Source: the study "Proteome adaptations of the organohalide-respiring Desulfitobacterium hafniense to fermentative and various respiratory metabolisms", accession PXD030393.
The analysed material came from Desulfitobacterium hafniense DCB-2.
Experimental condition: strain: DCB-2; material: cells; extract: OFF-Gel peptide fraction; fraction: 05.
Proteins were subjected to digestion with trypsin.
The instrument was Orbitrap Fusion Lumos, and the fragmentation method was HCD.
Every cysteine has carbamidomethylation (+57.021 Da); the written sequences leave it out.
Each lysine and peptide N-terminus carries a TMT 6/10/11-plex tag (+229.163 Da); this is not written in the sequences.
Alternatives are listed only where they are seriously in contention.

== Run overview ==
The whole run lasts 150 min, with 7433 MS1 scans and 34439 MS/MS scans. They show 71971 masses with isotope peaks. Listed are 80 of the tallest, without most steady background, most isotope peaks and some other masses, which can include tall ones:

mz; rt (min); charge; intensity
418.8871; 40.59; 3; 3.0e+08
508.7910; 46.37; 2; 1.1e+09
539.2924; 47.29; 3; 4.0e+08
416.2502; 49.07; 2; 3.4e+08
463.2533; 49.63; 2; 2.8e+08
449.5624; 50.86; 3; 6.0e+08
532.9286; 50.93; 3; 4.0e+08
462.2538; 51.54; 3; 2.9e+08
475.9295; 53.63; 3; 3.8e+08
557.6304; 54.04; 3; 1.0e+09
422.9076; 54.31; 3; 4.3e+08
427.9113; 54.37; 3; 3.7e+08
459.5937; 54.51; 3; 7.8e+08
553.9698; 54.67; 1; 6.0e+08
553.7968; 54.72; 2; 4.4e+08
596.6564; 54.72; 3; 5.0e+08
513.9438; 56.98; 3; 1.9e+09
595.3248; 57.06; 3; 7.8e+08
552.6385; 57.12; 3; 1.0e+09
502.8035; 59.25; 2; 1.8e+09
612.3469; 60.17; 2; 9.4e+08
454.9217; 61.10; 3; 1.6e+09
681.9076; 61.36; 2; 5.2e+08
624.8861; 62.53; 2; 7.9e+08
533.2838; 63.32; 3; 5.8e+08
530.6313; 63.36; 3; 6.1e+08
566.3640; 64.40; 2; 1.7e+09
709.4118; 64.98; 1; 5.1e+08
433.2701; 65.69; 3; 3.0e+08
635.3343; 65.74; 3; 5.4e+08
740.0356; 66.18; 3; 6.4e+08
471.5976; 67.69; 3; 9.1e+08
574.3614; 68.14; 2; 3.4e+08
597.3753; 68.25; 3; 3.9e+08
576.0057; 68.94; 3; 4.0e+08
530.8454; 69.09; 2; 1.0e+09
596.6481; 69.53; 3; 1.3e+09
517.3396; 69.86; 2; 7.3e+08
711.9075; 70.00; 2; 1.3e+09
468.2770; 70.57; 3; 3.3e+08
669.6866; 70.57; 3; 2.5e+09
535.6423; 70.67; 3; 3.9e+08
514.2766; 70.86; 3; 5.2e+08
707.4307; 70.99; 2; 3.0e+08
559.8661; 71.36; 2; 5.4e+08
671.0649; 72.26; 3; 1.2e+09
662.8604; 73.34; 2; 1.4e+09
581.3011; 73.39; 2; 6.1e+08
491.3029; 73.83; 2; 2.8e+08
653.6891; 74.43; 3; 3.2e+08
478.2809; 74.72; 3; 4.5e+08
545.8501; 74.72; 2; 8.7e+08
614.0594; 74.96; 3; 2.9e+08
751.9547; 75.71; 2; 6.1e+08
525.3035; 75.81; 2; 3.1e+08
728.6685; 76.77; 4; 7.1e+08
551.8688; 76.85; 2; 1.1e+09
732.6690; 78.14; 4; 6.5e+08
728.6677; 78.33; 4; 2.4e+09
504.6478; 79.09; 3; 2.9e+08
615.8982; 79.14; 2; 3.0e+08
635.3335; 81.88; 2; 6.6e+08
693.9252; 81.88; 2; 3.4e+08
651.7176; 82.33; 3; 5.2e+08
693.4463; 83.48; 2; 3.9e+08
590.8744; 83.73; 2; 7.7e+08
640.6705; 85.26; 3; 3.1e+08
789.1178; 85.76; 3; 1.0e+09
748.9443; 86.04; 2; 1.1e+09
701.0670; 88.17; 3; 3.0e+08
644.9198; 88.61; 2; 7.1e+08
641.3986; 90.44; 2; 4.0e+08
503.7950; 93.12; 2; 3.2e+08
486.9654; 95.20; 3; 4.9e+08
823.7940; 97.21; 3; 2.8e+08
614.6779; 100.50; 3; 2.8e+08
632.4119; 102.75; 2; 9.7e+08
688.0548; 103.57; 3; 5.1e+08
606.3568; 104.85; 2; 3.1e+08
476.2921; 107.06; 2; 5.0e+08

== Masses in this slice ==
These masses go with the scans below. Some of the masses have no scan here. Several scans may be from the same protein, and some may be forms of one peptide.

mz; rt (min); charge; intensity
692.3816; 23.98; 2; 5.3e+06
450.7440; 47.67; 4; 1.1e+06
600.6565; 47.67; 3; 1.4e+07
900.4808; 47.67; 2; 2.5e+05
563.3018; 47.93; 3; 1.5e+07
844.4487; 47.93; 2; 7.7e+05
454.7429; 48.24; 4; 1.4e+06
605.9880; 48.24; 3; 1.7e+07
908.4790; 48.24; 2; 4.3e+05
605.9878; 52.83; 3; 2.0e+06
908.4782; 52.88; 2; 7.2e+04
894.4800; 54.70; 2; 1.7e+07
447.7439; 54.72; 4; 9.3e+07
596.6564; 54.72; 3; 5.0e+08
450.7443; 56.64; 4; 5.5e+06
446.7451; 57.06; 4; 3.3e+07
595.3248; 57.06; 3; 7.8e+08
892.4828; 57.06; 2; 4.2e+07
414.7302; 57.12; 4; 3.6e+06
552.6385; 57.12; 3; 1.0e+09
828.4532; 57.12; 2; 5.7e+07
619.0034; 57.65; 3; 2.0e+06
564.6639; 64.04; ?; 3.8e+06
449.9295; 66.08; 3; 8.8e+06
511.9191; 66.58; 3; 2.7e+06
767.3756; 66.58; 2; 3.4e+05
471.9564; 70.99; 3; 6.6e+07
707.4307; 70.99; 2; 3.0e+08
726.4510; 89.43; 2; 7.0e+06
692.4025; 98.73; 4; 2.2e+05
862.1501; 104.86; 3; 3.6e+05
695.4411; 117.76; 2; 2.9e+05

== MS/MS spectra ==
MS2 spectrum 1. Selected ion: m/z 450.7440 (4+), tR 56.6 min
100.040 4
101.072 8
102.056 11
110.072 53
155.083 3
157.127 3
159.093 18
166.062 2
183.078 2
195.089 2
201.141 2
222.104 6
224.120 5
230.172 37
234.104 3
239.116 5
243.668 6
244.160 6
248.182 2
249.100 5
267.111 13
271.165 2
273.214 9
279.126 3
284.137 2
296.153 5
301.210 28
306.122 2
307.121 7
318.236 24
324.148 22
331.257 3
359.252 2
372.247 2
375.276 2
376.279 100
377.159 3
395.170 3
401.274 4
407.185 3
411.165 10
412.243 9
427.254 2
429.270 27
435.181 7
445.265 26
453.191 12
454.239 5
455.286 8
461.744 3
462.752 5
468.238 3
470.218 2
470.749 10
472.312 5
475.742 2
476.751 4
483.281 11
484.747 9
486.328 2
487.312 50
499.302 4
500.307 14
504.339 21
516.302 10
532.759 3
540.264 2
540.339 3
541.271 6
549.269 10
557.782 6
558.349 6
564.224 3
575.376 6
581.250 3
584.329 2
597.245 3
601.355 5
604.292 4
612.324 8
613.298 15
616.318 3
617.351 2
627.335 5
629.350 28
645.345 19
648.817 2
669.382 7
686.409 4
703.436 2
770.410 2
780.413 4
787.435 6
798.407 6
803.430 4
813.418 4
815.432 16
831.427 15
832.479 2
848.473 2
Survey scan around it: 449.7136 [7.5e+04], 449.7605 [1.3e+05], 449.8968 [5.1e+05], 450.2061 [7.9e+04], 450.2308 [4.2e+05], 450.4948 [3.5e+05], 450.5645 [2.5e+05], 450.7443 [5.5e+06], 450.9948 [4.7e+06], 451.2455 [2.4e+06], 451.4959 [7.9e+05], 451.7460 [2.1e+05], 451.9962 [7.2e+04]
What it could be:
#1 AQAEW[Oxidation]HEQAQK, 45%
#2 AQAEWH[Oxidation]EQAQK, 25%
Ion assignments (best match): 376.28 y1+, 504.34 y2+, 575.38 y3+, 703.44 y4+, 832.48 y5+, 301.21 b1+, 429.27 b2+, 500.31 b3+, 629.35 b4+, 831.43 b5+, 484.75 b6++, 549.27 b7++, 613.30 b8++, 648.82 b9++, 359.25 y1-NH3+, 486.33 y2-H2O+, 487.31 y2-NH3+, 244.16 y2-NH3++, 558.35 y3-NH3+, 686.41 y4-NH3+, 412.24 b2-NH3+, 483.28 b3-NH3+, 612.32 b4-NH3+, 813.42 b5-H2O+, 475.74 b6-H2O++, 540.26 b7-H2O++, 604.29 b8-H2O++, 273.21 a1+, 401.27 a2+, 472.31 a3+, 601.36 a4+, 803.43 a5+, 239.12 internal HE-CO, 249.10 internal HE-H2O, 267.11 internal HE, 377.16 internal HEQ-H2O, 395.17 internal HEQ, 597.25 internal W[Oxidation]HEQ, 101.07 imm Q, 102.06 imm E, 110.07 imm H, 159.09 imm W, 230.17 cleaved tag

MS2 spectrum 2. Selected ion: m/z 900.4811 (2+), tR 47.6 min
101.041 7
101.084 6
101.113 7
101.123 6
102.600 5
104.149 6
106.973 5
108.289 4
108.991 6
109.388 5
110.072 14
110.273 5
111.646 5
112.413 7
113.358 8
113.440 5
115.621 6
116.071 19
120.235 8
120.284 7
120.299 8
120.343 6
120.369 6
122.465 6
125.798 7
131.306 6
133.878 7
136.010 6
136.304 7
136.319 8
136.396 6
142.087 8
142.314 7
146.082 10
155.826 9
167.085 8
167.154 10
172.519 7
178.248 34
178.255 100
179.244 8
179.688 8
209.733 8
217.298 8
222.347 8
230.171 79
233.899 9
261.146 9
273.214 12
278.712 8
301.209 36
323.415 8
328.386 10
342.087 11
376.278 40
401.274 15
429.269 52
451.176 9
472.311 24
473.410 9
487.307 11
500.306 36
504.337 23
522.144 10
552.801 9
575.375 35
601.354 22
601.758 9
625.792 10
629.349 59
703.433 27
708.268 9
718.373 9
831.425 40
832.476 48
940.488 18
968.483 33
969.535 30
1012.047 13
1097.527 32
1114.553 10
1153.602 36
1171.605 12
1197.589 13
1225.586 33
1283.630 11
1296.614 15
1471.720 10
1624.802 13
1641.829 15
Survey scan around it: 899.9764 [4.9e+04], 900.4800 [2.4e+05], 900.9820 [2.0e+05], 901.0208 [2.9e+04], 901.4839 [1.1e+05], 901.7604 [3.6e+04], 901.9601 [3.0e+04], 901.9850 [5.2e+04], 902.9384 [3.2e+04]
What it could be:
#1 AQAEW[Oxidation]HEQAQK, 90%
Ion assignments: 376.28 y1+, 504.34 y2+, 575.38 y3+, 703.43 y4+, 832.48 y5+, 969.54 y6+, 1171.61 y7+, 301.21 b1+, 429.27 b2+, 500.31 b3+, 629.35 b4+, 831.43 b5+, 968.48 b6+, 1097.53 b7+, 1225.59 b8+, 1296.61 b9+, 487.31 y2-NH3+, 1153.60 y7-H2O+, 1283.63 y8-NH3+, 273.21 a1+, 401.27 a2+, 472.31 a3+, 601.35 a4+, 940.49 a6+, 1197.59 a8+, 110.07 imm H, 230.17 cleaved tag

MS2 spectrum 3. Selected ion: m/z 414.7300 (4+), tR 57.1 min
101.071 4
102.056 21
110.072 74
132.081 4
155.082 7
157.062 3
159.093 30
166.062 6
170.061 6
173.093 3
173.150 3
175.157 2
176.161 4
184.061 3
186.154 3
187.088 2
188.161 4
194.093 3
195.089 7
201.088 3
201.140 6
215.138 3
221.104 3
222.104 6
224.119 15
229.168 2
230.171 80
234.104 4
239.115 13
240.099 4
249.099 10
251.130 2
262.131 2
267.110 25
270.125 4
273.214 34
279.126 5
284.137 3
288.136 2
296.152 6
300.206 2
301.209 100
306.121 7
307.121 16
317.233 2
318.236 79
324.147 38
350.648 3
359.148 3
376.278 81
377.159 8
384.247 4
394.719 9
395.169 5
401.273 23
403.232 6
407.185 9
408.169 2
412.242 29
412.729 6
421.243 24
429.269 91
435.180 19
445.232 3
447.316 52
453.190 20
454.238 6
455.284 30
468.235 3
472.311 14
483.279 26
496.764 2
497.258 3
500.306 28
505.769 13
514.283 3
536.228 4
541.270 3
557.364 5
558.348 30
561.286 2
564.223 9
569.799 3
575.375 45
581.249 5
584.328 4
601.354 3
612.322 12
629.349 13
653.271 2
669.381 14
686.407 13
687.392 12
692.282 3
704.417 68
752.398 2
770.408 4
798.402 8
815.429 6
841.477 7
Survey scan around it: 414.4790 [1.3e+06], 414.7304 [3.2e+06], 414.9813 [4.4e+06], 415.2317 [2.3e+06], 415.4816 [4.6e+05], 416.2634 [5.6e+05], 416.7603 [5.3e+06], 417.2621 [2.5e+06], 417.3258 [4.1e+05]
What it could be:
#1 AQAEWHEQAK, 99%
Ion assignments: 376.28 y1+, 447.32 y2+, 575.38 y3+, 704.42 y4+, 841.48 y5+, 421.24 y5++, 514.28 y6++, 301.21 b1+, 429.27 b2+, 500.31 b3+, 629.35 b4+, 815.43 b5+, 541.27 b7++, 557.36 y3-H2O+, 558.35 y3-NH3+, 686.41 y4-H2O+, 687.39 y4-NH3+, 412.73 y5-NH3++, 505.77 y6-NH3++, 569.80 y7-H2O++, 412.24 b2-NH3+, 483.28 b3-NH3+, 612.32 b4-NH3+, 798.40 b5-NH3+, 468.24 b6-NH3++, 273.21 a1+, 401.27 a2+, 472.31 a3+, 601.35 a4+, 173.09 internal AE-CO, 201.09 internal AE, 239.12 internal HE-CO, 249.10 internal HE-H2O, 267.11 internal HE, 296.15 internal WH-CO, 324.15 internal WH, 377.16 internal HEQ-H2O, 395.17 internal HEQ, 435.18 internal EWH-H2O, 453.19 internal EWH, 581.25 internal WHEQ, 101.07 imm Q, 102.06 imm E, 110.07 imm H, 159.09 imm W, 230.17 cleaved tag

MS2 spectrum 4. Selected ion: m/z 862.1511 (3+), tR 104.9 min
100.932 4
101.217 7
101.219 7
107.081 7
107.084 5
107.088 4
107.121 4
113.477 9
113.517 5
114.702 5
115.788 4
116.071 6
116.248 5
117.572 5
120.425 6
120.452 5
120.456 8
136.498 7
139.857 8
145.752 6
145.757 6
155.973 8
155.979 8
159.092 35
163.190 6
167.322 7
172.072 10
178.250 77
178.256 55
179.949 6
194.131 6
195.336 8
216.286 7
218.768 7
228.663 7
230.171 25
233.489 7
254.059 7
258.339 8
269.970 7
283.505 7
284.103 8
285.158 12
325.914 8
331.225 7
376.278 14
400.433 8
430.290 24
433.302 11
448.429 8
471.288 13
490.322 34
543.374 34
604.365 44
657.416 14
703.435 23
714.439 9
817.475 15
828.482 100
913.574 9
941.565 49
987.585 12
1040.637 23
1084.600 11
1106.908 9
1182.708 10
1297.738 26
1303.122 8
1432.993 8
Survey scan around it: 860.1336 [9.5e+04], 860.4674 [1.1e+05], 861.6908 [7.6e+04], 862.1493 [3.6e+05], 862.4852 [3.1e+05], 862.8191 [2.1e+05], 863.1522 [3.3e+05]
What it could be:
#1 TVINGNIVAADWNGLNVNGGK, 99%
Ion assignments: 376.28 y1+, 433.30 y2+, 490.32 y3+, 604.37 y4+, 703.44 y5+, 817.48 y6+, 987.59 y8+, 430.29 b2+, 543.37 b3+, 657.42 b4+, 714.44 b5+, 828.48 b6+, 941.57 b7+, 1040.64 b8+, 1182.71 b10+, 1297.74 b11+, 1084.60 y9-NH3+, 913.57 a7+, 172.07 internal NG, 285.16 internal ING, 159.09 imm W, 230.17 cleaved tag

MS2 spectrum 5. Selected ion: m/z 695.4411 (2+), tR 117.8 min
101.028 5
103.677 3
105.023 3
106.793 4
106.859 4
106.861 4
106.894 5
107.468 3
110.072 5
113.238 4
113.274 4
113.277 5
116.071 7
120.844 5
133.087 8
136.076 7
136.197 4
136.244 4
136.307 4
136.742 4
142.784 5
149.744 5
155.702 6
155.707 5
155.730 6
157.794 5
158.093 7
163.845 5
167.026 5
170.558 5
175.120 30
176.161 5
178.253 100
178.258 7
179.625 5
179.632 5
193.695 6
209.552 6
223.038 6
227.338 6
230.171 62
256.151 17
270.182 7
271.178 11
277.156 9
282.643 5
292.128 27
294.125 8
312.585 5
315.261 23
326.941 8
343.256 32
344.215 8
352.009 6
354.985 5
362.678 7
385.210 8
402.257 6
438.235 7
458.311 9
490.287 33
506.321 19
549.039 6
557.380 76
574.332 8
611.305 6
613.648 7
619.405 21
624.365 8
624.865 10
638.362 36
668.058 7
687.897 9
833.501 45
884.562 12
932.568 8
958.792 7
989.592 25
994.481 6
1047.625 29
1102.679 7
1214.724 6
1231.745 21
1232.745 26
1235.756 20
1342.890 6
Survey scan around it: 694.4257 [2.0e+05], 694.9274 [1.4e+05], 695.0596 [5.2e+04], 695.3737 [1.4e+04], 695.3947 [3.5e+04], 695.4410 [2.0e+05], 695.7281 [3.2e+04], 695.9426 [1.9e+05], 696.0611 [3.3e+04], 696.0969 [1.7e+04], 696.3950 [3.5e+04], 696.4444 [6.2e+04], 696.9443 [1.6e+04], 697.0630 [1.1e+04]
What it could be:
#1 LYLVDVGLLR, 99%
Ion assignments: 175.12 y1+, 458.31 y4+, 557.38 y5+, 884.56 y8+, 1047.63 y9+, 343.26 b1+, 506.32 b2+, 619.41 b3+, 833.50 b5+, 932.57 b6+, 989.59 b7+, 1102.68 b8+, 158.09 y1-NH3+, 271.18 y2-NH3+, 315.26 a1+, 270.18 internal VGL, 385.21 internal DVGL, 136.08 imm Y, 230.17 cleaved tag

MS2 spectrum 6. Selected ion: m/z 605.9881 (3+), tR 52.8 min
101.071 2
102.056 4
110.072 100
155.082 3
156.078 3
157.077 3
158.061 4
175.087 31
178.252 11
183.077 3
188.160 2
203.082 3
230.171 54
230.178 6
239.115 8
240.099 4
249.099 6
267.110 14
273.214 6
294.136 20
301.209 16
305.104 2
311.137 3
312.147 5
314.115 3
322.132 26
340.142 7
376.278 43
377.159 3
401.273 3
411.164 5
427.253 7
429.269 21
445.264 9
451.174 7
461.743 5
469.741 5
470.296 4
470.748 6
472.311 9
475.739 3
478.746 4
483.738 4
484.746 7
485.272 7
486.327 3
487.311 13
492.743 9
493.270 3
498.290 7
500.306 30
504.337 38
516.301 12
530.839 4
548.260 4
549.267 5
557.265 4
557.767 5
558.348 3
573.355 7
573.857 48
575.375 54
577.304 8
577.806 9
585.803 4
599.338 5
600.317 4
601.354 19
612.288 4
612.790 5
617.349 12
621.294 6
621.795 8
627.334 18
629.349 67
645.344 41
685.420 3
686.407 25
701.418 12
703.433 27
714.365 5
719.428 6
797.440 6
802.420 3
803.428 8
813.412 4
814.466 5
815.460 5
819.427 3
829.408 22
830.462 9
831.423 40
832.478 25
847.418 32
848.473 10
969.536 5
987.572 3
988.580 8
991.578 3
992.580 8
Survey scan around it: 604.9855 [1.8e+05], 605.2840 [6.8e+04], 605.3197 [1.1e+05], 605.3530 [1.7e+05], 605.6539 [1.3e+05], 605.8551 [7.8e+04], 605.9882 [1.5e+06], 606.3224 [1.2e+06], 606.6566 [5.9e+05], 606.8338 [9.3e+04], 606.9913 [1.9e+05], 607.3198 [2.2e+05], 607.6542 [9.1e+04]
Relative to scan 2, the neutral mass is about 15.99 Da heavier. The peaks in common include scan 2's b3+, b4+, y1+, y2+, y3+, y4+, y5+ and y6+. Moved by the same mass: that scan's b5+ to 847.42.
What it could be:
#1 AQAEW[Dioxidation]HEQAQK, 90%
Ion assignments: 376.28 y1+, 504.34 y2+, 575.38 y3+, 703.43 y4+, 832.48 y5+, 969.54 y6+, 485.27 y6++, 301.21 b1+, 429.27 b2+, 500.31 b3+, 629.35 b4+, 847.42 b5+, 492.74 b6++, 557.27 b7++, 621.29 b8++, 486.33 y2-H2O+, 487.31 y2-NH3+, 558.35 y3-NH3+, 685.42 y4-H2O+, 686.41 y4-NH3+, 814.47 y5-H2O+, 829.41 b5-H2O+, 483.74 b6-H2O++, 548.26 b7-H2O++, 612.29 b8-H2O++, 273.21 a1+, 401.27 a2+, 472.31 a3+, 601.35 a4+, 819.43 a5+, 600.32 p-NH3+++, 239.12 internal HE-CO, 249.10 internal HE-H2O, 267.11 internal HE, 101.07 imm Q, 102.06 imm E, 110.07 imm H, 230.17 cleaved tag, 557.77 b7++ isotope, 612.79 b8-H2O++ isotope, 621.80 b8++ isotope

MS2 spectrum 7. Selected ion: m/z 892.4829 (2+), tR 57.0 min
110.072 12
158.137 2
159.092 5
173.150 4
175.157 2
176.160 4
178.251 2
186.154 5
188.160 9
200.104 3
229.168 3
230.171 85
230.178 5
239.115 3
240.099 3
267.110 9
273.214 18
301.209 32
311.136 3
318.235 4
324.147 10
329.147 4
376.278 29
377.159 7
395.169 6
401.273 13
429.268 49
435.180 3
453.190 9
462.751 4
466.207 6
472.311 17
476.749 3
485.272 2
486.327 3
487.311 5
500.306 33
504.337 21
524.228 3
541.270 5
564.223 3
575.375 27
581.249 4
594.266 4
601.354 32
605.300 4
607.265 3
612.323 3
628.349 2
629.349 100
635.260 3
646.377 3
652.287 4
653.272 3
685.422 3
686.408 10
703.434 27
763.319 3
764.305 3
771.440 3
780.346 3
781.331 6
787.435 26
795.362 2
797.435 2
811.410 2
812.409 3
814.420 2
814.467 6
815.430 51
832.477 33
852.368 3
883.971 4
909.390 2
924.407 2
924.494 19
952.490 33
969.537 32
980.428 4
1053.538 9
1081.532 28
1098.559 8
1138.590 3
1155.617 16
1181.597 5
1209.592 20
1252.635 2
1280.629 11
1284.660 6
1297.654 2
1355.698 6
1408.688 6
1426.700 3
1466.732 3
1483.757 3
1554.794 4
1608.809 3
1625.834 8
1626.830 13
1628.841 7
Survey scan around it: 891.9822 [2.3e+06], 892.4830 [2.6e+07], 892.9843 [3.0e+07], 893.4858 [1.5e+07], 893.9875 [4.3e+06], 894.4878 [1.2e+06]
Relative to scan 2, this peptide measures about 16.00 Da lighter. Shared peaks include scan 2's b3+, b4+, y1+, y2+, y3+, y4+, y5+ and y6+. Shifted by that mass: that scan's b5+ to 815.43, b6+ to 952.49, b7+ to 1081.53, b8+ to 1209.59, b9+ to 1280.63.
What it could be:
#1 AQAEWHEQAQK, 99%
Ion assignments: 376.28 y1+, 504.34 y2+, 575.38 y3+, 703.43 y4+, 832.48 y5+, 969.54 y6+, 485.27 y6++, 1155.62 y7+, 1284.66 y8+, 1355.70 y9+, 1483.76 y10+, 301.21 b1+, 429.27 b2+, 500.31 b3+, 629.35 b4+, 815.43 b5+, 952.49 b6+, 476.75 b6++, 1081.53 b7+, 541.27 b7++, 1209.59 b8+, 605.30 b8++, 1280.63 b9+, 1408.69 b10+, 486.33 y2-H2O+, 487.31 y2-NH3+, 685.42 y4-H2O+, 686.41 y4-NH3+, 814.47 y5-H2O+, 1138.59 y7-NH3+, 1466.73 y10-NH3+, 612.32 b4-NH3+, 273.21 a1+, 401.27 a2+, 472.31 a3+, 601.35 a4+, 787.44 a5+, 924.49 a6+, 1053.54 a7+, 1181.60 a8+, 1252.64 a9+, 883.97 p-NH3++, 200.10 internal QA, 239.12 internal HE-CO, 267.11 internal HE, 311.14 internal QAE-H2O, 324.15 internal WH, 329.15 internal QAE, 377.16 internal HEQ-H2O, 395.17 internal HEQ, 435.18 internal EWH-H2O, 453.19 internal EWH, 466.21 internal HEQA, 524.23 internal AEWH, 581.25 internal WHEQ, 110.07 imm H, 159.09 imm W, 230.17 cleaved tag

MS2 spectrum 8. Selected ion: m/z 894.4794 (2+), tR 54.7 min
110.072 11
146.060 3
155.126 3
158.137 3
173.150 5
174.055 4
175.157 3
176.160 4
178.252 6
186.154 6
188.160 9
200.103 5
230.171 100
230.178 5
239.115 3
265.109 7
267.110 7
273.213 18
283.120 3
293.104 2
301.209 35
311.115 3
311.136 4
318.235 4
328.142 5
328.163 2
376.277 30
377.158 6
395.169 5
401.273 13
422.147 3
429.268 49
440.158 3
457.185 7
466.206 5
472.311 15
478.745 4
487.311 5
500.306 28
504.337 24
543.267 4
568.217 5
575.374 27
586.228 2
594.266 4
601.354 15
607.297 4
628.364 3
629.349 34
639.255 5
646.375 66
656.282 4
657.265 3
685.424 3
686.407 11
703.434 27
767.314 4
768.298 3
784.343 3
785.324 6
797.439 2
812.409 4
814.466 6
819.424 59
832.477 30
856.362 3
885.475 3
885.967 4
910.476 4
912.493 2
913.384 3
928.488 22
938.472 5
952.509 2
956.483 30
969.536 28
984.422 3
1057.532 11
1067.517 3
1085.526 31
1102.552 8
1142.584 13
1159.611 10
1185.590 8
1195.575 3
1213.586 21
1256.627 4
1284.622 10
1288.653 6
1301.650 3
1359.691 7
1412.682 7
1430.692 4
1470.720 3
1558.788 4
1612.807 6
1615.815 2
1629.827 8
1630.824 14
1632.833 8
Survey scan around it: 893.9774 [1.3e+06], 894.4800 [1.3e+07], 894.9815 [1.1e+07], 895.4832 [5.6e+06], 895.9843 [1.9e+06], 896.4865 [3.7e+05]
Compared with scan 7, the neutral mass is about 3.99 Da heavier. Recurring here: that scan's b3+, b4+, y1+, y2+, y3+, y4+, y5+ and y6+. Shifted by that mass, divided by the ion's charge: scan 7's b5+ to 819.42, b6+ to 956.48, b6++ to 478.75, b7+ to 1085.53, b7++ to 543.27.
What it could be:
#1 AQAEW[Trp->Kynurenin]HEQAQK, 90%
Ion assignments: 376.28 y1+, 504.34 y2+, 575.37 y3+, 703.43 y4+, 832.48 y5+, 969.54 y6+, 1159.61 y7+, 1288.65 y8+, 1359.69 y9+, 301.21 b1+, 429.27 b2+, 500.31 b3+, 629.35 b4+, 819.42 b5+, 956.48 b6+, 478.75 b6++, 1085.53 b7+, 543.27 b7++, 1213.59 b8+, 607.30 b8++, 1284.62 b9+, 1412.68 b10+, 487.31 y2-NH3+, 685.42 y4-H2O+, 686.41 y4-NH3+, 814.47 y5-H2O+, 952.51 y6-NH3+, 1142.58 y7-NH3+, 1470.72 y10-NH3+, 938.47 b6-H2O+, 1067.52 b7-H2O+, 1195.58 b8-H2O+, 273.21 a1+, 401.27 a2+, 472.31 a3+, 601.35 a4+, 928.49 a6+, 1057.53 a7+, 1185.59 a8+, 1256.63 a9+, 885.48 p-H2O++, 885.97 p-NH3++, 200.10 internal QA, 239.12 internal HE-CO, 267.11 internal HE, 328.14 internal W[Trp->Kynurenin]H, 328.16 internal QAQ, 377.16 internal HEQ-H2O, 395.17 internal HEQ, 457.19 internal EW[Trp->Kynurenin]H, 466.21 internal HEQA, 586.23 internal EW[Trp->Kynurenin]HE, 110.07 imm H, 230.17 cleaved tag

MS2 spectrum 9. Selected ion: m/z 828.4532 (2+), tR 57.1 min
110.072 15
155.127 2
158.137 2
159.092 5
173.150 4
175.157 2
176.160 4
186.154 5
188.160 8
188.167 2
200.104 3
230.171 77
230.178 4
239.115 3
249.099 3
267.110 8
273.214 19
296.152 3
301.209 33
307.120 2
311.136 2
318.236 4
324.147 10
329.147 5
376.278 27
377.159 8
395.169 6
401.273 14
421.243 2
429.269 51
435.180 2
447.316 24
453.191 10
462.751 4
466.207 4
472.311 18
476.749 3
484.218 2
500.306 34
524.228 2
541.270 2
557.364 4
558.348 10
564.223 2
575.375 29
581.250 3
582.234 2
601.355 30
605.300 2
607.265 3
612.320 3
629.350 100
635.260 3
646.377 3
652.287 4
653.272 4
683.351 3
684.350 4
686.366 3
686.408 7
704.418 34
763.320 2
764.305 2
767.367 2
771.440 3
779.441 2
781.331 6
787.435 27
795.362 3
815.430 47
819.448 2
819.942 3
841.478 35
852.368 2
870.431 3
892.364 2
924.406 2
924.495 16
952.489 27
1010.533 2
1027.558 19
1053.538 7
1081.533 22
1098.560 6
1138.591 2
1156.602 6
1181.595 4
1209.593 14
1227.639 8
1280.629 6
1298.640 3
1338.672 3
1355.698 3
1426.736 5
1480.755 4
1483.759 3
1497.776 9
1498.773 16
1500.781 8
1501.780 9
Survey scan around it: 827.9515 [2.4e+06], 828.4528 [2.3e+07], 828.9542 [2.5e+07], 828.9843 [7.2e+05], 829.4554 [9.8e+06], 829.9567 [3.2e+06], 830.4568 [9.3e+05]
Same neutral mass as scan 3, in a different charge state and at about the same time. The peaks in common include scan 3's b5+, b7++, y1+, y2+, y3+, y4+, y5+ and y5++.
What it could be:
#1 AQAEWHEQAK, 99%
Ion assignments: 376.28 y1+, 447.32 y2+, 575.38 y3+, 704.42 y4+, 841.48 y5+, 421.24 y5++, 1027.56 y6+, 1156.60 y7+, 1227.64 y8+, 1355.70 y9+, 301.21 b1+, 429.27 b2+, 500.31 b3+, 629.35 b4+, 815.43 b5+, 952.49 b6+, 476.75 b6++, 1081.53 b7+, 541.27 b7++, 1209.59 b8+, 605.30 b8++, 1280.63 b9+, 557.36 y3-H2O+, 558.35 y3-NH3+, 686.41 y4-H2O+, 1010.53 y6-NH3+, 1138.59 y7-H2O+, 1338.67 y9-NH3+, 612.32 b4-NH3+, 273.21 a1+, 401.27 a2+, 472.31 a3+, 601.36 a4+, 787.44 a5+, 924.50 a6+, 1053.54 a7+, 1181.60 a8+, 819.45 p-H2O++, 819.94 p-NH3++, 200.10 internal QA, 239.12 internal HE-CO, 249.10 internal HE-H2O, 267.11 internal HE, 296.15 internal WH-CO, 311.14 internal QAE-H2O, 324.15 internal WH, 329.15 internal QAE, 377.16 internal HEQ-H2O, 395.17 internal HEQ, 435.18 internal EWH-H2O, 453.19 internal EWH, 466.21 internal HEQA, 524.23 internal AEWH, 581.25 internal WHEQ, 582.23 internal EWHE, 110.07 imm H, 159.09 imm W, 230.17 cleaved tag

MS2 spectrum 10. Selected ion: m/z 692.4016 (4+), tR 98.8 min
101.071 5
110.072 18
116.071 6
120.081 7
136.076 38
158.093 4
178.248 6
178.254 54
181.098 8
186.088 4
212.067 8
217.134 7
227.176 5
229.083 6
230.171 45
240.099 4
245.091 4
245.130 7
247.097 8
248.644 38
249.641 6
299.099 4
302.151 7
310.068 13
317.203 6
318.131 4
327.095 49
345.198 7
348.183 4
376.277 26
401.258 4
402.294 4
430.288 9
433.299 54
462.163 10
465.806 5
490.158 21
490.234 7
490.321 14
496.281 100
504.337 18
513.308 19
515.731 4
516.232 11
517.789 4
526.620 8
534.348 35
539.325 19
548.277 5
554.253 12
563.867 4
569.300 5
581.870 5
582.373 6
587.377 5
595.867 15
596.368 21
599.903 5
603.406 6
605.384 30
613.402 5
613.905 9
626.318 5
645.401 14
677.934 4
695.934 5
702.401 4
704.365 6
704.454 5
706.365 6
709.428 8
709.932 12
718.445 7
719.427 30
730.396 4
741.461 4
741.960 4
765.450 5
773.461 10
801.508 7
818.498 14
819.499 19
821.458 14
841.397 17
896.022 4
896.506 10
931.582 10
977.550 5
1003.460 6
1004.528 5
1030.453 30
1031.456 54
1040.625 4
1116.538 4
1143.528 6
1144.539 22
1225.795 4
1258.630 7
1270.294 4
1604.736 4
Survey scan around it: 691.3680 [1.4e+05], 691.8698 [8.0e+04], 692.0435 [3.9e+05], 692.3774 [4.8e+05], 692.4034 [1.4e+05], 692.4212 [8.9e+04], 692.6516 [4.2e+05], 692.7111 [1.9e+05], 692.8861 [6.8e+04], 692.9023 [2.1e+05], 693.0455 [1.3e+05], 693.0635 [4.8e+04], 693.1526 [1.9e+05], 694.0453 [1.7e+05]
What it could be:
#1 KTLEM[Oxidation]IVQQPFGVTDTAGK, 99%
Ion assignments: 376.28 y1+, 433.30 y2+, 504.34 y3+, 605.38 y4+, 821.46 y6+, 977.55 y8+, 465.81 b4++, 539.33 b5++, 595.87 b6++, 645.40 b7++, 709.43 b8++, 773.46 b9++, 587.38 y4-H2O+, 702.40 y5-H2O+, 730.40 y12-H2O++, 1225.80 b7-CH4SO+, 101.07 imm Q, 120.08 imm F, 230.17 cleaved tag, 596.37 b6++ isotope, 709.93 b8++ isotope

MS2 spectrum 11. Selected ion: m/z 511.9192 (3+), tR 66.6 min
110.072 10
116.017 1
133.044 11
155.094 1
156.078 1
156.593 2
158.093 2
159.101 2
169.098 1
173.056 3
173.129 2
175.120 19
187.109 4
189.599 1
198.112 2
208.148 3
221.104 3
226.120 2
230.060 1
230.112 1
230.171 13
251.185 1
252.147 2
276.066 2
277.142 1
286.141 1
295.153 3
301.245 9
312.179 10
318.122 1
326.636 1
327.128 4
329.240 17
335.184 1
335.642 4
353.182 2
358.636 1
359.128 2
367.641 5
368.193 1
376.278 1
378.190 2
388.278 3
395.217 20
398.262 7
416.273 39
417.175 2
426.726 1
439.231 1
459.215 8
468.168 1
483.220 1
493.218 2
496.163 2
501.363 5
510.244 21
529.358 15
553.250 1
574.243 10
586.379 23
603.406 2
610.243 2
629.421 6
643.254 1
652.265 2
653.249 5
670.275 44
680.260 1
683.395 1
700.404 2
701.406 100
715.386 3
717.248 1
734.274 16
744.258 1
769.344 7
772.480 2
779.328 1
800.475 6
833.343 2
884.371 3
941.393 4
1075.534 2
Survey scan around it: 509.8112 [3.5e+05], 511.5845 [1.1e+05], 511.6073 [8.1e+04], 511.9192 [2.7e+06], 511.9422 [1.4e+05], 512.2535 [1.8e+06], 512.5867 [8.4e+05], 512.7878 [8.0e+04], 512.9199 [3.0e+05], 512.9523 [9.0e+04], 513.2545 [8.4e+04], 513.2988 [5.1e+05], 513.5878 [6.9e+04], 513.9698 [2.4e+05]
What it could be:
#1 VSLGDVCDM[Oxidation]HR, 99%
Ion assignments: 175.12 y1+, 312.18 y2+, 156.59 y2++, 459.22 y3+, 230.11 y3++, 574.24 y4+, 734.27 y5+, 367.64 y5++, 833.34 y6+, 417.18 y6++, 329.24 b1+, 416.27 b2+, 529.36 b3+, 586.38 b4+, 701.41 b5+, 800.48 b6+, 1075.53 b8+, 158.09 y1-NH3+, 295.15 y2-NH3+, 395.22 y3-CH4SO+, 198.11 y3-CH4SO++, 510.24 y4-CH4SO+, 670.28 y5-CH4SO+, 717.25 y5-NH3+, 335.64 y5-CH4SO++, 358.64 y5-H2O++, 359.13 y5-NH3++, 769.34 y6-CH4SO+, 884.37 y7-CH4SO+, 941.39 y8-CH4SO+, 398.26 b2-H2O+, 683.40 b5-H2O+, 301.25 a1+, 388.28 a2+, 501.36 a3+, 772.48 a6+, 173.06 internal GD, 276.07 internal CD, 286.14 internal LGD, 110.07 imm H, 133.04 imm C(cam), 230.17 cleaved tag

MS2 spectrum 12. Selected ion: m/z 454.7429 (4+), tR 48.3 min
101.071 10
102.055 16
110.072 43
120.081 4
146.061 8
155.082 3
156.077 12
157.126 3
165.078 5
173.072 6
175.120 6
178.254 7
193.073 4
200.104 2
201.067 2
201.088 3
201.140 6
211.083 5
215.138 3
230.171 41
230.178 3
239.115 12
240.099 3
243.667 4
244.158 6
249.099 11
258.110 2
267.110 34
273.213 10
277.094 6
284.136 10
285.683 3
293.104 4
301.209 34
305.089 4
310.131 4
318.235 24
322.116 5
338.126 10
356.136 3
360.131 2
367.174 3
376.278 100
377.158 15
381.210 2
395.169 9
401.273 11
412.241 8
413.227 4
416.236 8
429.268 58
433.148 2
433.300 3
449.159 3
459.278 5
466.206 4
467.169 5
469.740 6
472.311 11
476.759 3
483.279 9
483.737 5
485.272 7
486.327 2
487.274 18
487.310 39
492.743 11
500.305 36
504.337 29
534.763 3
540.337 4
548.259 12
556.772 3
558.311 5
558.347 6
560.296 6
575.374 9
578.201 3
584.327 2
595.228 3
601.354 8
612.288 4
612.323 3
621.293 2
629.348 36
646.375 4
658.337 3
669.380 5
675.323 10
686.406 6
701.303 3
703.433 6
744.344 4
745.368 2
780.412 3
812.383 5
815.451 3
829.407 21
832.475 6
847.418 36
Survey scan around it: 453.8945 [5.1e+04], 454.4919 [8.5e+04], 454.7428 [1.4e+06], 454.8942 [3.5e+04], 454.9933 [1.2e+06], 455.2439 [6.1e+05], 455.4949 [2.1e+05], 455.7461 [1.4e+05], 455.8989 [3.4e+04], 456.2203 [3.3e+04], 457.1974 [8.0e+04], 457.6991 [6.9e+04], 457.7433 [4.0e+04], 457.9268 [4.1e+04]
Same neutral mass as scan 6, in a different charge state, but 5 min earlier. Recurring here: scan 6's b6++, b8++, y1+, y2+, y3+, y4+, y5+ and y6++.
What it could be:
#1 AQAEW[Dioxidation]HEQAQK, 90%
Ion assignments: 376.28 y1+, 504.34 y2+, 575.37 y3+, 703.43 y4+, 832.48 y5+, 485.27 y6++, 301.21 b1+, 429.27 b2+, 500.31 b3+, 629.35 b4+, 847.42 b5+, 492.74 b6++, 621.29 b8++, 486.33 y2-H2O+, 487.31 y2-NH3+, 244.16 y2-NH3++, 558.35 y3-NH3+, 686.41 y4-NH3+, 815.45 y5-NH3+, 476.76 y6-NH3++, 412.24 b2-NH3+, 483.28 b3-NH3+, 612.32 b4-NH3+, 829.41 b5-H2O+, 483.74 b6-H2O++, 548.26 b7-H2O++, 612.29 b8-H2O++, 273.21 a1+, 401.27 a2+, 472.31 a3+, 601.35 a4+, 200.10 internal QA, 201.09 internal AE, 239.12 internal HE-CO, 240.10 internal EQ-H2O, 249.10 internal HE-H2O, 258.11 internal EQ, 267.11 internal HE, 356.14 internal W[Dioxidation]H, 377.16 internal HEQ-H2O, 395.17 internal HEQ, 466.21 internal HEQA, 101.07 imm Q, 102.06 imm E, 110.07 imm H, 230.17 cleaved tag

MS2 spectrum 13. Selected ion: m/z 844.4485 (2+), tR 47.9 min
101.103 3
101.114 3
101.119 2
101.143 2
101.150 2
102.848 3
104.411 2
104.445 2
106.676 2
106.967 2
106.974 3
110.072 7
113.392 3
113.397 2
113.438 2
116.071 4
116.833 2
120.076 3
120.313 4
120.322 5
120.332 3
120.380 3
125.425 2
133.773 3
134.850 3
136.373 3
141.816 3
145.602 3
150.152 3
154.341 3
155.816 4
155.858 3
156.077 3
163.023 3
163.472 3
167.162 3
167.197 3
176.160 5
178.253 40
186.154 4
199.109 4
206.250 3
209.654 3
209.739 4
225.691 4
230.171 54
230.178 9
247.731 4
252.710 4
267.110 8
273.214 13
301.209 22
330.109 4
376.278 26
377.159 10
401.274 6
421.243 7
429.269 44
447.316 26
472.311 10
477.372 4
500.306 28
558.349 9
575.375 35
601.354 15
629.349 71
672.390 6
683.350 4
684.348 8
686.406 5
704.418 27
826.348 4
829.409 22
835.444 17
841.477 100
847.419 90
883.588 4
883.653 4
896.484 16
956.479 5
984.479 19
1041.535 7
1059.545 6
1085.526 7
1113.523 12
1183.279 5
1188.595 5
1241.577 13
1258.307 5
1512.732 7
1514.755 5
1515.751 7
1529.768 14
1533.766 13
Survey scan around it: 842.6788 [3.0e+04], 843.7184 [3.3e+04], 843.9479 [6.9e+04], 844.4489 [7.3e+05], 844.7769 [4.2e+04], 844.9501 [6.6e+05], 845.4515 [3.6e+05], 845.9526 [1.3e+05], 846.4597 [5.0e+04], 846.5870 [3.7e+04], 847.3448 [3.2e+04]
Against scan 9, the neutral mass is about 31.99 Da heavier. Recurring here: that scan's b3+, b4+, y1+, y2+, y3+, y4+, y5+ and y5++. Shifted by that mass: that scan's b5+ to 847.42, b6+ to 984.48, b7+ to 1113.52, b8+ to 1241.58, y6+ to 1059.55.
What it could be:
#1 AQAEW[Dioxidation]HEQAK, 90%
Ion assignments: 376.28 y1+, 447.32 y2+, 575.38 y3+, 704.42 y4+, 841.48 y5+, 421.24 y5++, 1059.55 y6+, 1188.60 y7+, 301.21 b1+, 429.27 b2+, 500.31 b3+, 629.35 b4+, 847.42 b5+, 984.48 b6+, 1113.52 b7+, 1241.58 b8+, 558.35 y3-NH3+, 686.41 y4-H2O+, 1041.54 y6-H2O+, 829.41 b5-H2O+, 273.21 a1+, 401.27 a2+, 472.31 a3+, 601.35 a4+, 956.48 a6+, 1085.53 a7+, 835.44 p-H2O++, 267.11 internal HE, 110.07 imm H, 230.17 cleaved tag

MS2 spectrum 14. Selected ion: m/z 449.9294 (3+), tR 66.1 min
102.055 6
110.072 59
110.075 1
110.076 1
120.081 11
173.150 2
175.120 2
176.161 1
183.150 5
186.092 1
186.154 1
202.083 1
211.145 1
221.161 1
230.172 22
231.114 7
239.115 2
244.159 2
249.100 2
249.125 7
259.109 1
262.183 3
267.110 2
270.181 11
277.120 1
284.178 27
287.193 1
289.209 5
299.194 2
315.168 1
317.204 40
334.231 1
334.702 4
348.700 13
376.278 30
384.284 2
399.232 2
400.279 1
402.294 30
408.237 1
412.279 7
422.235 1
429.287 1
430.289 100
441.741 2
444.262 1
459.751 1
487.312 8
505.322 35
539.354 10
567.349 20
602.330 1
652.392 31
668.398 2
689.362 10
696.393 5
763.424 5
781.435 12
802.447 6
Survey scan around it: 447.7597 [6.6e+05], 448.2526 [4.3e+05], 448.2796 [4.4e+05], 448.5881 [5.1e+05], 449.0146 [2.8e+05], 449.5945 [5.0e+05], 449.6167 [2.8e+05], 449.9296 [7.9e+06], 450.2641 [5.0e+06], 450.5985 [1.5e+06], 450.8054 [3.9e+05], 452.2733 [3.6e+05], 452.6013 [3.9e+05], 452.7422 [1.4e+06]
What it could be:
#1 SIHEFEK, 99%
Ion assignments: 376.28 y1+, 505.32 y2+, 652.39 y3+, 781.44 y4+, 459.75 y5++, 317.20 b1+, 430.29 b2+, 567.35 b3+, 284.18 b3++, 696.39 b4+, 348.70 b4++, 422.24 b5++, 487.31 y2-H2O+, 244.16 y2-H2O++, 763.42 y4-H2O+, 412.28 b2-H2O+, 289.21 a1+, 402.29 a2+, 539.35 a3+, 668.40 a4+, 239.12 internal HE-CO, 249.10 internal HE-H2O, 249.13 internal EF-CO, 259.11 internal EF-H2O, 267.11 internal HE, 277.12 internal EF, 102.06 imm E, 110.07 imm H, 120.08 imm F, 230.17 cleaved tag

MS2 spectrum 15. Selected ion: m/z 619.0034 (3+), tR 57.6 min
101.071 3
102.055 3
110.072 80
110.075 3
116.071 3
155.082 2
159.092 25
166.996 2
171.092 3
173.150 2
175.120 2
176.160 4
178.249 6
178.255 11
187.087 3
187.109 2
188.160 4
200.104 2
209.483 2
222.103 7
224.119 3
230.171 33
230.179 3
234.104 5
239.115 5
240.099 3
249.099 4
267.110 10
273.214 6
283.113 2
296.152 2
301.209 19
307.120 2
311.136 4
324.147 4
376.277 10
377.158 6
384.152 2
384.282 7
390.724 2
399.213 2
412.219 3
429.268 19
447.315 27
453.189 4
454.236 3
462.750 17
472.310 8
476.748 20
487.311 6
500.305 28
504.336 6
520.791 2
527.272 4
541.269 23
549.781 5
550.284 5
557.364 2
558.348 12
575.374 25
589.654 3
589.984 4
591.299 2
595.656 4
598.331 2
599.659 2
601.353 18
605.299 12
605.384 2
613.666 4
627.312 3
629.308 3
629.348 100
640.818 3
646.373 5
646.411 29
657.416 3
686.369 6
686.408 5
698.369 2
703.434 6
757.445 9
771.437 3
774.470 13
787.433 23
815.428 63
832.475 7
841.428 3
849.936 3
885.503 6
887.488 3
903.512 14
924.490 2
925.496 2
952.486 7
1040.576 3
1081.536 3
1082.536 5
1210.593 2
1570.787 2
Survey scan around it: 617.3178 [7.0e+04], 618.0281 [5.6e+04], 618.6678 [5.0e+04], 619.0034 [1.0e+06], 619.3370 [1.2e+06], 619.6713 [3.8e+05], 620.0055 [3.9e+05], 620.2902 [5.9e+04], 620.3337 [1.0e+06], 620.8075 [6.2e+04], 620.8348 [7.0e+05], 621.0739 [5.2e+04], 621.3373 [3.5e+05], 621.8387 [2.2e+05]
Compared with scan 7, the neutral mass is about 71.04 Da heavier. The peaks in common include that scan's b3+, b4+, b5+, b6+, b6++, b7+, b7++ and b8++. Moved by the same mass: scan 7's y1+ to 447.32 (y2+ here), y2+ to 575.37 (y3+ here), y3+ to 646.41 (y4+ here), y4+ to 774.47 (y5+ here), y5+ to 903.51 (y6+ here).
What it could be:
#1 AQAEWHEQAQKA, 99%
Ion assignments: 447.32 y2+, 575.37 y3+, 646.41 y4+, 774.47 y5+, 903.51 y6+, 1040.58 y7+, 520.79 y7++, 301.21 b1+, 429.27 b2+, 500.31 b3+, 629.35 b4+, 815.43 b5+, 952.49 b6+, 476.75 b6++, 1081.54 b7+, 541.27 b7++, 605.30 b8++, 640.82 b9++, 557.36 y3-H2O+, 558.35 y3-NH3+, 757.45 y5-NH3+, 885.50 y6-H2O+, 273.21 a1+, 472.31 a3+, 601.35 a4+, 787.43 a5+, 924.49 a6+, 200.10 internal QA, 239.12 internal HE-CO, 249.10 internal HE-H2O, 267.11 internal HE, 296.15 internal WH-CO, 324.15 internal WH, 453.19 internal EWH, 101.07 imm Q, 102.06 imm E, 110.07 imm H, 159.09 imm W, 230.17 cleaved tag, 925.50 a6+ isotope

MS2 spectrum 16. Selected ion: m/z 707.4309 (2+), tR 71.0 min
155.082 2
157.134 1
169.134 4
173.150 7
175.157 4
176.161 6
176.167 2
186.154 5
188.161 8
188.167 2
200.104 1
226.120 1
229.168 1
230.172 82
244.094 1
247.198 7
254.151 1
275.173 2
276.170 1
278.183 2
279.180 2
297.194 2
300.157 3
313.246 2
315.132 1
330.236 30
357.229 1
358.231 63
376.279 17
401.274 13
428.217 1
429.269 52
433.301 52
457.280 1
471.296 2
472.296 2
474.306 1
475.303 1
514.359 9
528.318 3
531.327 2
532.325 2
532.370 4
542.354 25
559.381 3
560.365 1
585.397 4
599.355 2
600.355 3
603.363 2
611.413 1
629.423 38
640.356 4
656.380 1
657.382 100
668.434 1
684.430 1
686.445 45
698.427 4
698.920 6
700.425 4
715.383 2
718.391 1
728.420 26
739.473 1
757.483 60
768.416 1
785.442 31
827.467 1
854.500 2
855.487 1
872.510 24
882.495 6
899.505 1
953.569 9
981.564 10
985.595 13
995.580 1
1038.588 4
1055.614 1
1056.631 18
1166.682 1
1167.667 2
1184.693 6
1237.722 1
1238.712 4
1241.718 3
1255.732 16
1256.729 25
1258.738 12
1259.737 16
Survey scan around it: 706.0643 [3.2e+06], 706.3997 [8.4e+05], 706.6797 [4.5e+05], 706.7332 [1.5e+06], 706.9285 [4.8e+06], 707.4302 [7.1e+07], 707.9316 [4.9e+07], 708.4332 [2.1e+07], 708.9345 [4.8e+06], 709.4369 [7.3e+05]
What it could be:
#1 QALDAGPVGK, 99%
Ion assignments: 376.28 y1+, 433.30 y2+, 532.37 y3+, 629.42 y4+, 686.45 y5+, 757.48 y6+, 872.51 y7+, 985.60 y8+, 1056.63 y9+, 358.23 b1+, 429.27 b2+, 542.35 b3+, 657.38 b4+, 728.42 b5+, 785.44 b6+, 882.50 b7+, 981.56 b8+, 1038.59 b9+, 611.41 y4-H2O+, 854.50 y7-H2O+, 855.49 y7-NH3+, 640.36 b4-NH3+, 768.42 b6-NH3+, 330.24 a1+, 401.27 a2+, 514.36 a3+, 700.43 a5+, 953.57 a8+, 698.43 p-H2O++, 698.92 p-NH3++, 155.08 internal GP, 226.12 internal AGP, 244.09 internal DAG, 254.15 internal GPV, 300.16 internal ALD, 230.17 cleaved tag

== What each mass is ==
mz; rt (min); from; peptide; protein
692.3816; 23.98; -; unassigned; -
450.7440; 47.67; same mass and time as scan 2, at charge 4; AQAEW[Oxidation]HEQAQK; Major membrane immunogen, membrane-anchored lipoprotein (B8FP30)
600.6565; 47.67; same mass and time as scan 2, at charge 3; AQAEW[Oxidation]HEQAQK; Major membrane immunogen, membrane-anchored lipoprotein (B8FP30)
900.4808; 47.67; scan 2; AQAEW[Oxidation]HEQAQK; Major membrane immunogen, membrane-anchored lipoprotein (B8FP30)
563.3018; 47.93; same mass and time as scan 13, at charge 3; AQAEW[Dioxidation]HEQAK; Major membrane immunogen, membrane-anchored lipoprotein (B8FP30)
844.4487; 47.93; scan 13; AQAEW[Dioxidation]HEQAK; Major membrane immunogen, membrane-anchored lipoprotein (B8FP30)
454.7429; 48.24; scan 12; AQAEW[Dioxidation]HEQAQK; Major membrane immunogen, membrane-anchored lipoprotein (B8FP30)
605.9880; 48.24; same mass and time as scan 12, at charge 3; AQAEW[Dioxidation]HEQAQK; Major membrane immunogen, membrane-anchored lipoprotein (B8FP30)
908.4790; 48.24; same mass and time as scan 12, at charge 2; AQAEW[Dioxidation]HEQAQK; Major membrane immunogen, membrane-anchored lipoprotein (B8FP30)
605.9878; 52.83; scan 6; AQAEW[Dioxidation]HEQAQK; Major membrane immunogen, membrane-anchored lipoprotein (B8FP30)
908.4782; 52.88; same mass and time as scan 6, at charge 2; AQAEW[Dioxidation]HEQAQK; Major membrane immunogen, membrane-anchored lipoprotein (B8FP30)
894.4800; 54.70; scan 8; AQAEW[Trp->Kynurenin]HEQAQK; Major membrane immunogen, membrane-anchored lipoprotein (B8FP30)
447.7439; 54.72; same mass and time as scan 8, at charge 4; AQAEW[Trp->Kynurenin]HEQAQK; Major membrane immunogen, membrane-anchored lipoprotein (B8FP30)
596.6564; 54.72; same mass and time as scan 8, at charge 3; AQAEW[Trp->Kynurenin]HEQAQK; Major membrane immunogen, membrane-anchored lipoprotein (B8FP30)
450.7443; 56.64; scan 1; AQAEW[Oxidation]HEQAQK (only a guess); Major membrane immunogen, membrane-anchored lipoprotein (B8FP30), if the peptide is right
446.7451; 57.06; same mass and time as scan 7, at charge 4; AQAEWHEQAQK; Major membrane immunogen, membrane-anchored lipoprotein (B8FP30)
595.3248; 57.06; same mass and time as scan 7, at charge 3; AQAEWHEQAQK; Major membrane immunogen, membrane-anchored lipoprotein (B8FP30)
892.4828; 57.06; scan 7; AQAEWHEQAQK; Major membrane immunogen, membrane-anchored lipoprotein (B8FP30)
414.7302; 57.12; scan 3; AQAEWHEQAK; Major membrane immunogen, membrane-anchored lipoprotein (B8FP30)
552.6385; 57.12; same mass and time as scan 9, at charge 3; AQAEWHEQAK; Major membrane immunogen, membrane-anchored lipoprotein (B8FP30)
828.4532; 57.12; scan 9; AQAEWHEQAK; Major membrane immunogen, membrane-anchored lipoprotein (B8FP30)
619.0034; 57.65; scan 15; AQAEWHEQAQKA; Major membrane immunogen, membrane-anchored lipoprotein (B8FP30)
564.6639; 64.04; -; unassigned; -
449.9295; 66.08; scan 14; SIHEFEK; Transcriptional regulator, LysR family (B8FSM5)
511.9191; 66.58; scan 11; VSLGDVCDM[Oxidation]HR; Transcriptional regulator, LysR family (B8FSM5)
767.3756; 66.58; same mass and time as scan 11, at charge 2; VSLGDVCDM[Oxidation]HR; Transcriptional regulator, LysR family (B8FSM5)
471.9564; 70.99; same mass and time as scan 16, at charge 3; QALDAGPVGK; Major membrane immunogen, membrane-anchored lipoprotein (B8FP30)
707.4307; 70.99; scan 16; QALDAGPVGK; Major membrane immunogen, membrane-anchored lipoprotein (B8FP30)
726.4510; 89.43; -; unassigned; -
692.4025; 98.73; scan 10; KTLEM[Oxidation]IVQQPFGVTDTAGK; rpsI
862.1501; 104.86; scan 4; TVINGNIVAADWNGLNVNGGK; Major membrane immunogen, membrane-anchored lipoprotein (B8FP30)
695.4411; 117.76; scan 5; LYLVDVGLLR; ATPase (B8FY19)

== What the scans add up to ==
- Scans 2, 3, 4, 6, 7, 8, 9, 12, 13, 15 and 16: 5 peptides of Major membrane immunogen, membrane-anchored lipoprotein (Dhaf_1503, B8FP30). These scans cover residues 105-116, 157-166, 193-213 and 232-241 of its 415 residues. Scan 1 may belong here too.
- Scans 11 and 14: 2 peptides of Transcriptional regulator, LysR family (Dhaf_2202, B8FSM5). These scans cover residues 35-41 and 193-203 of its 293 residues.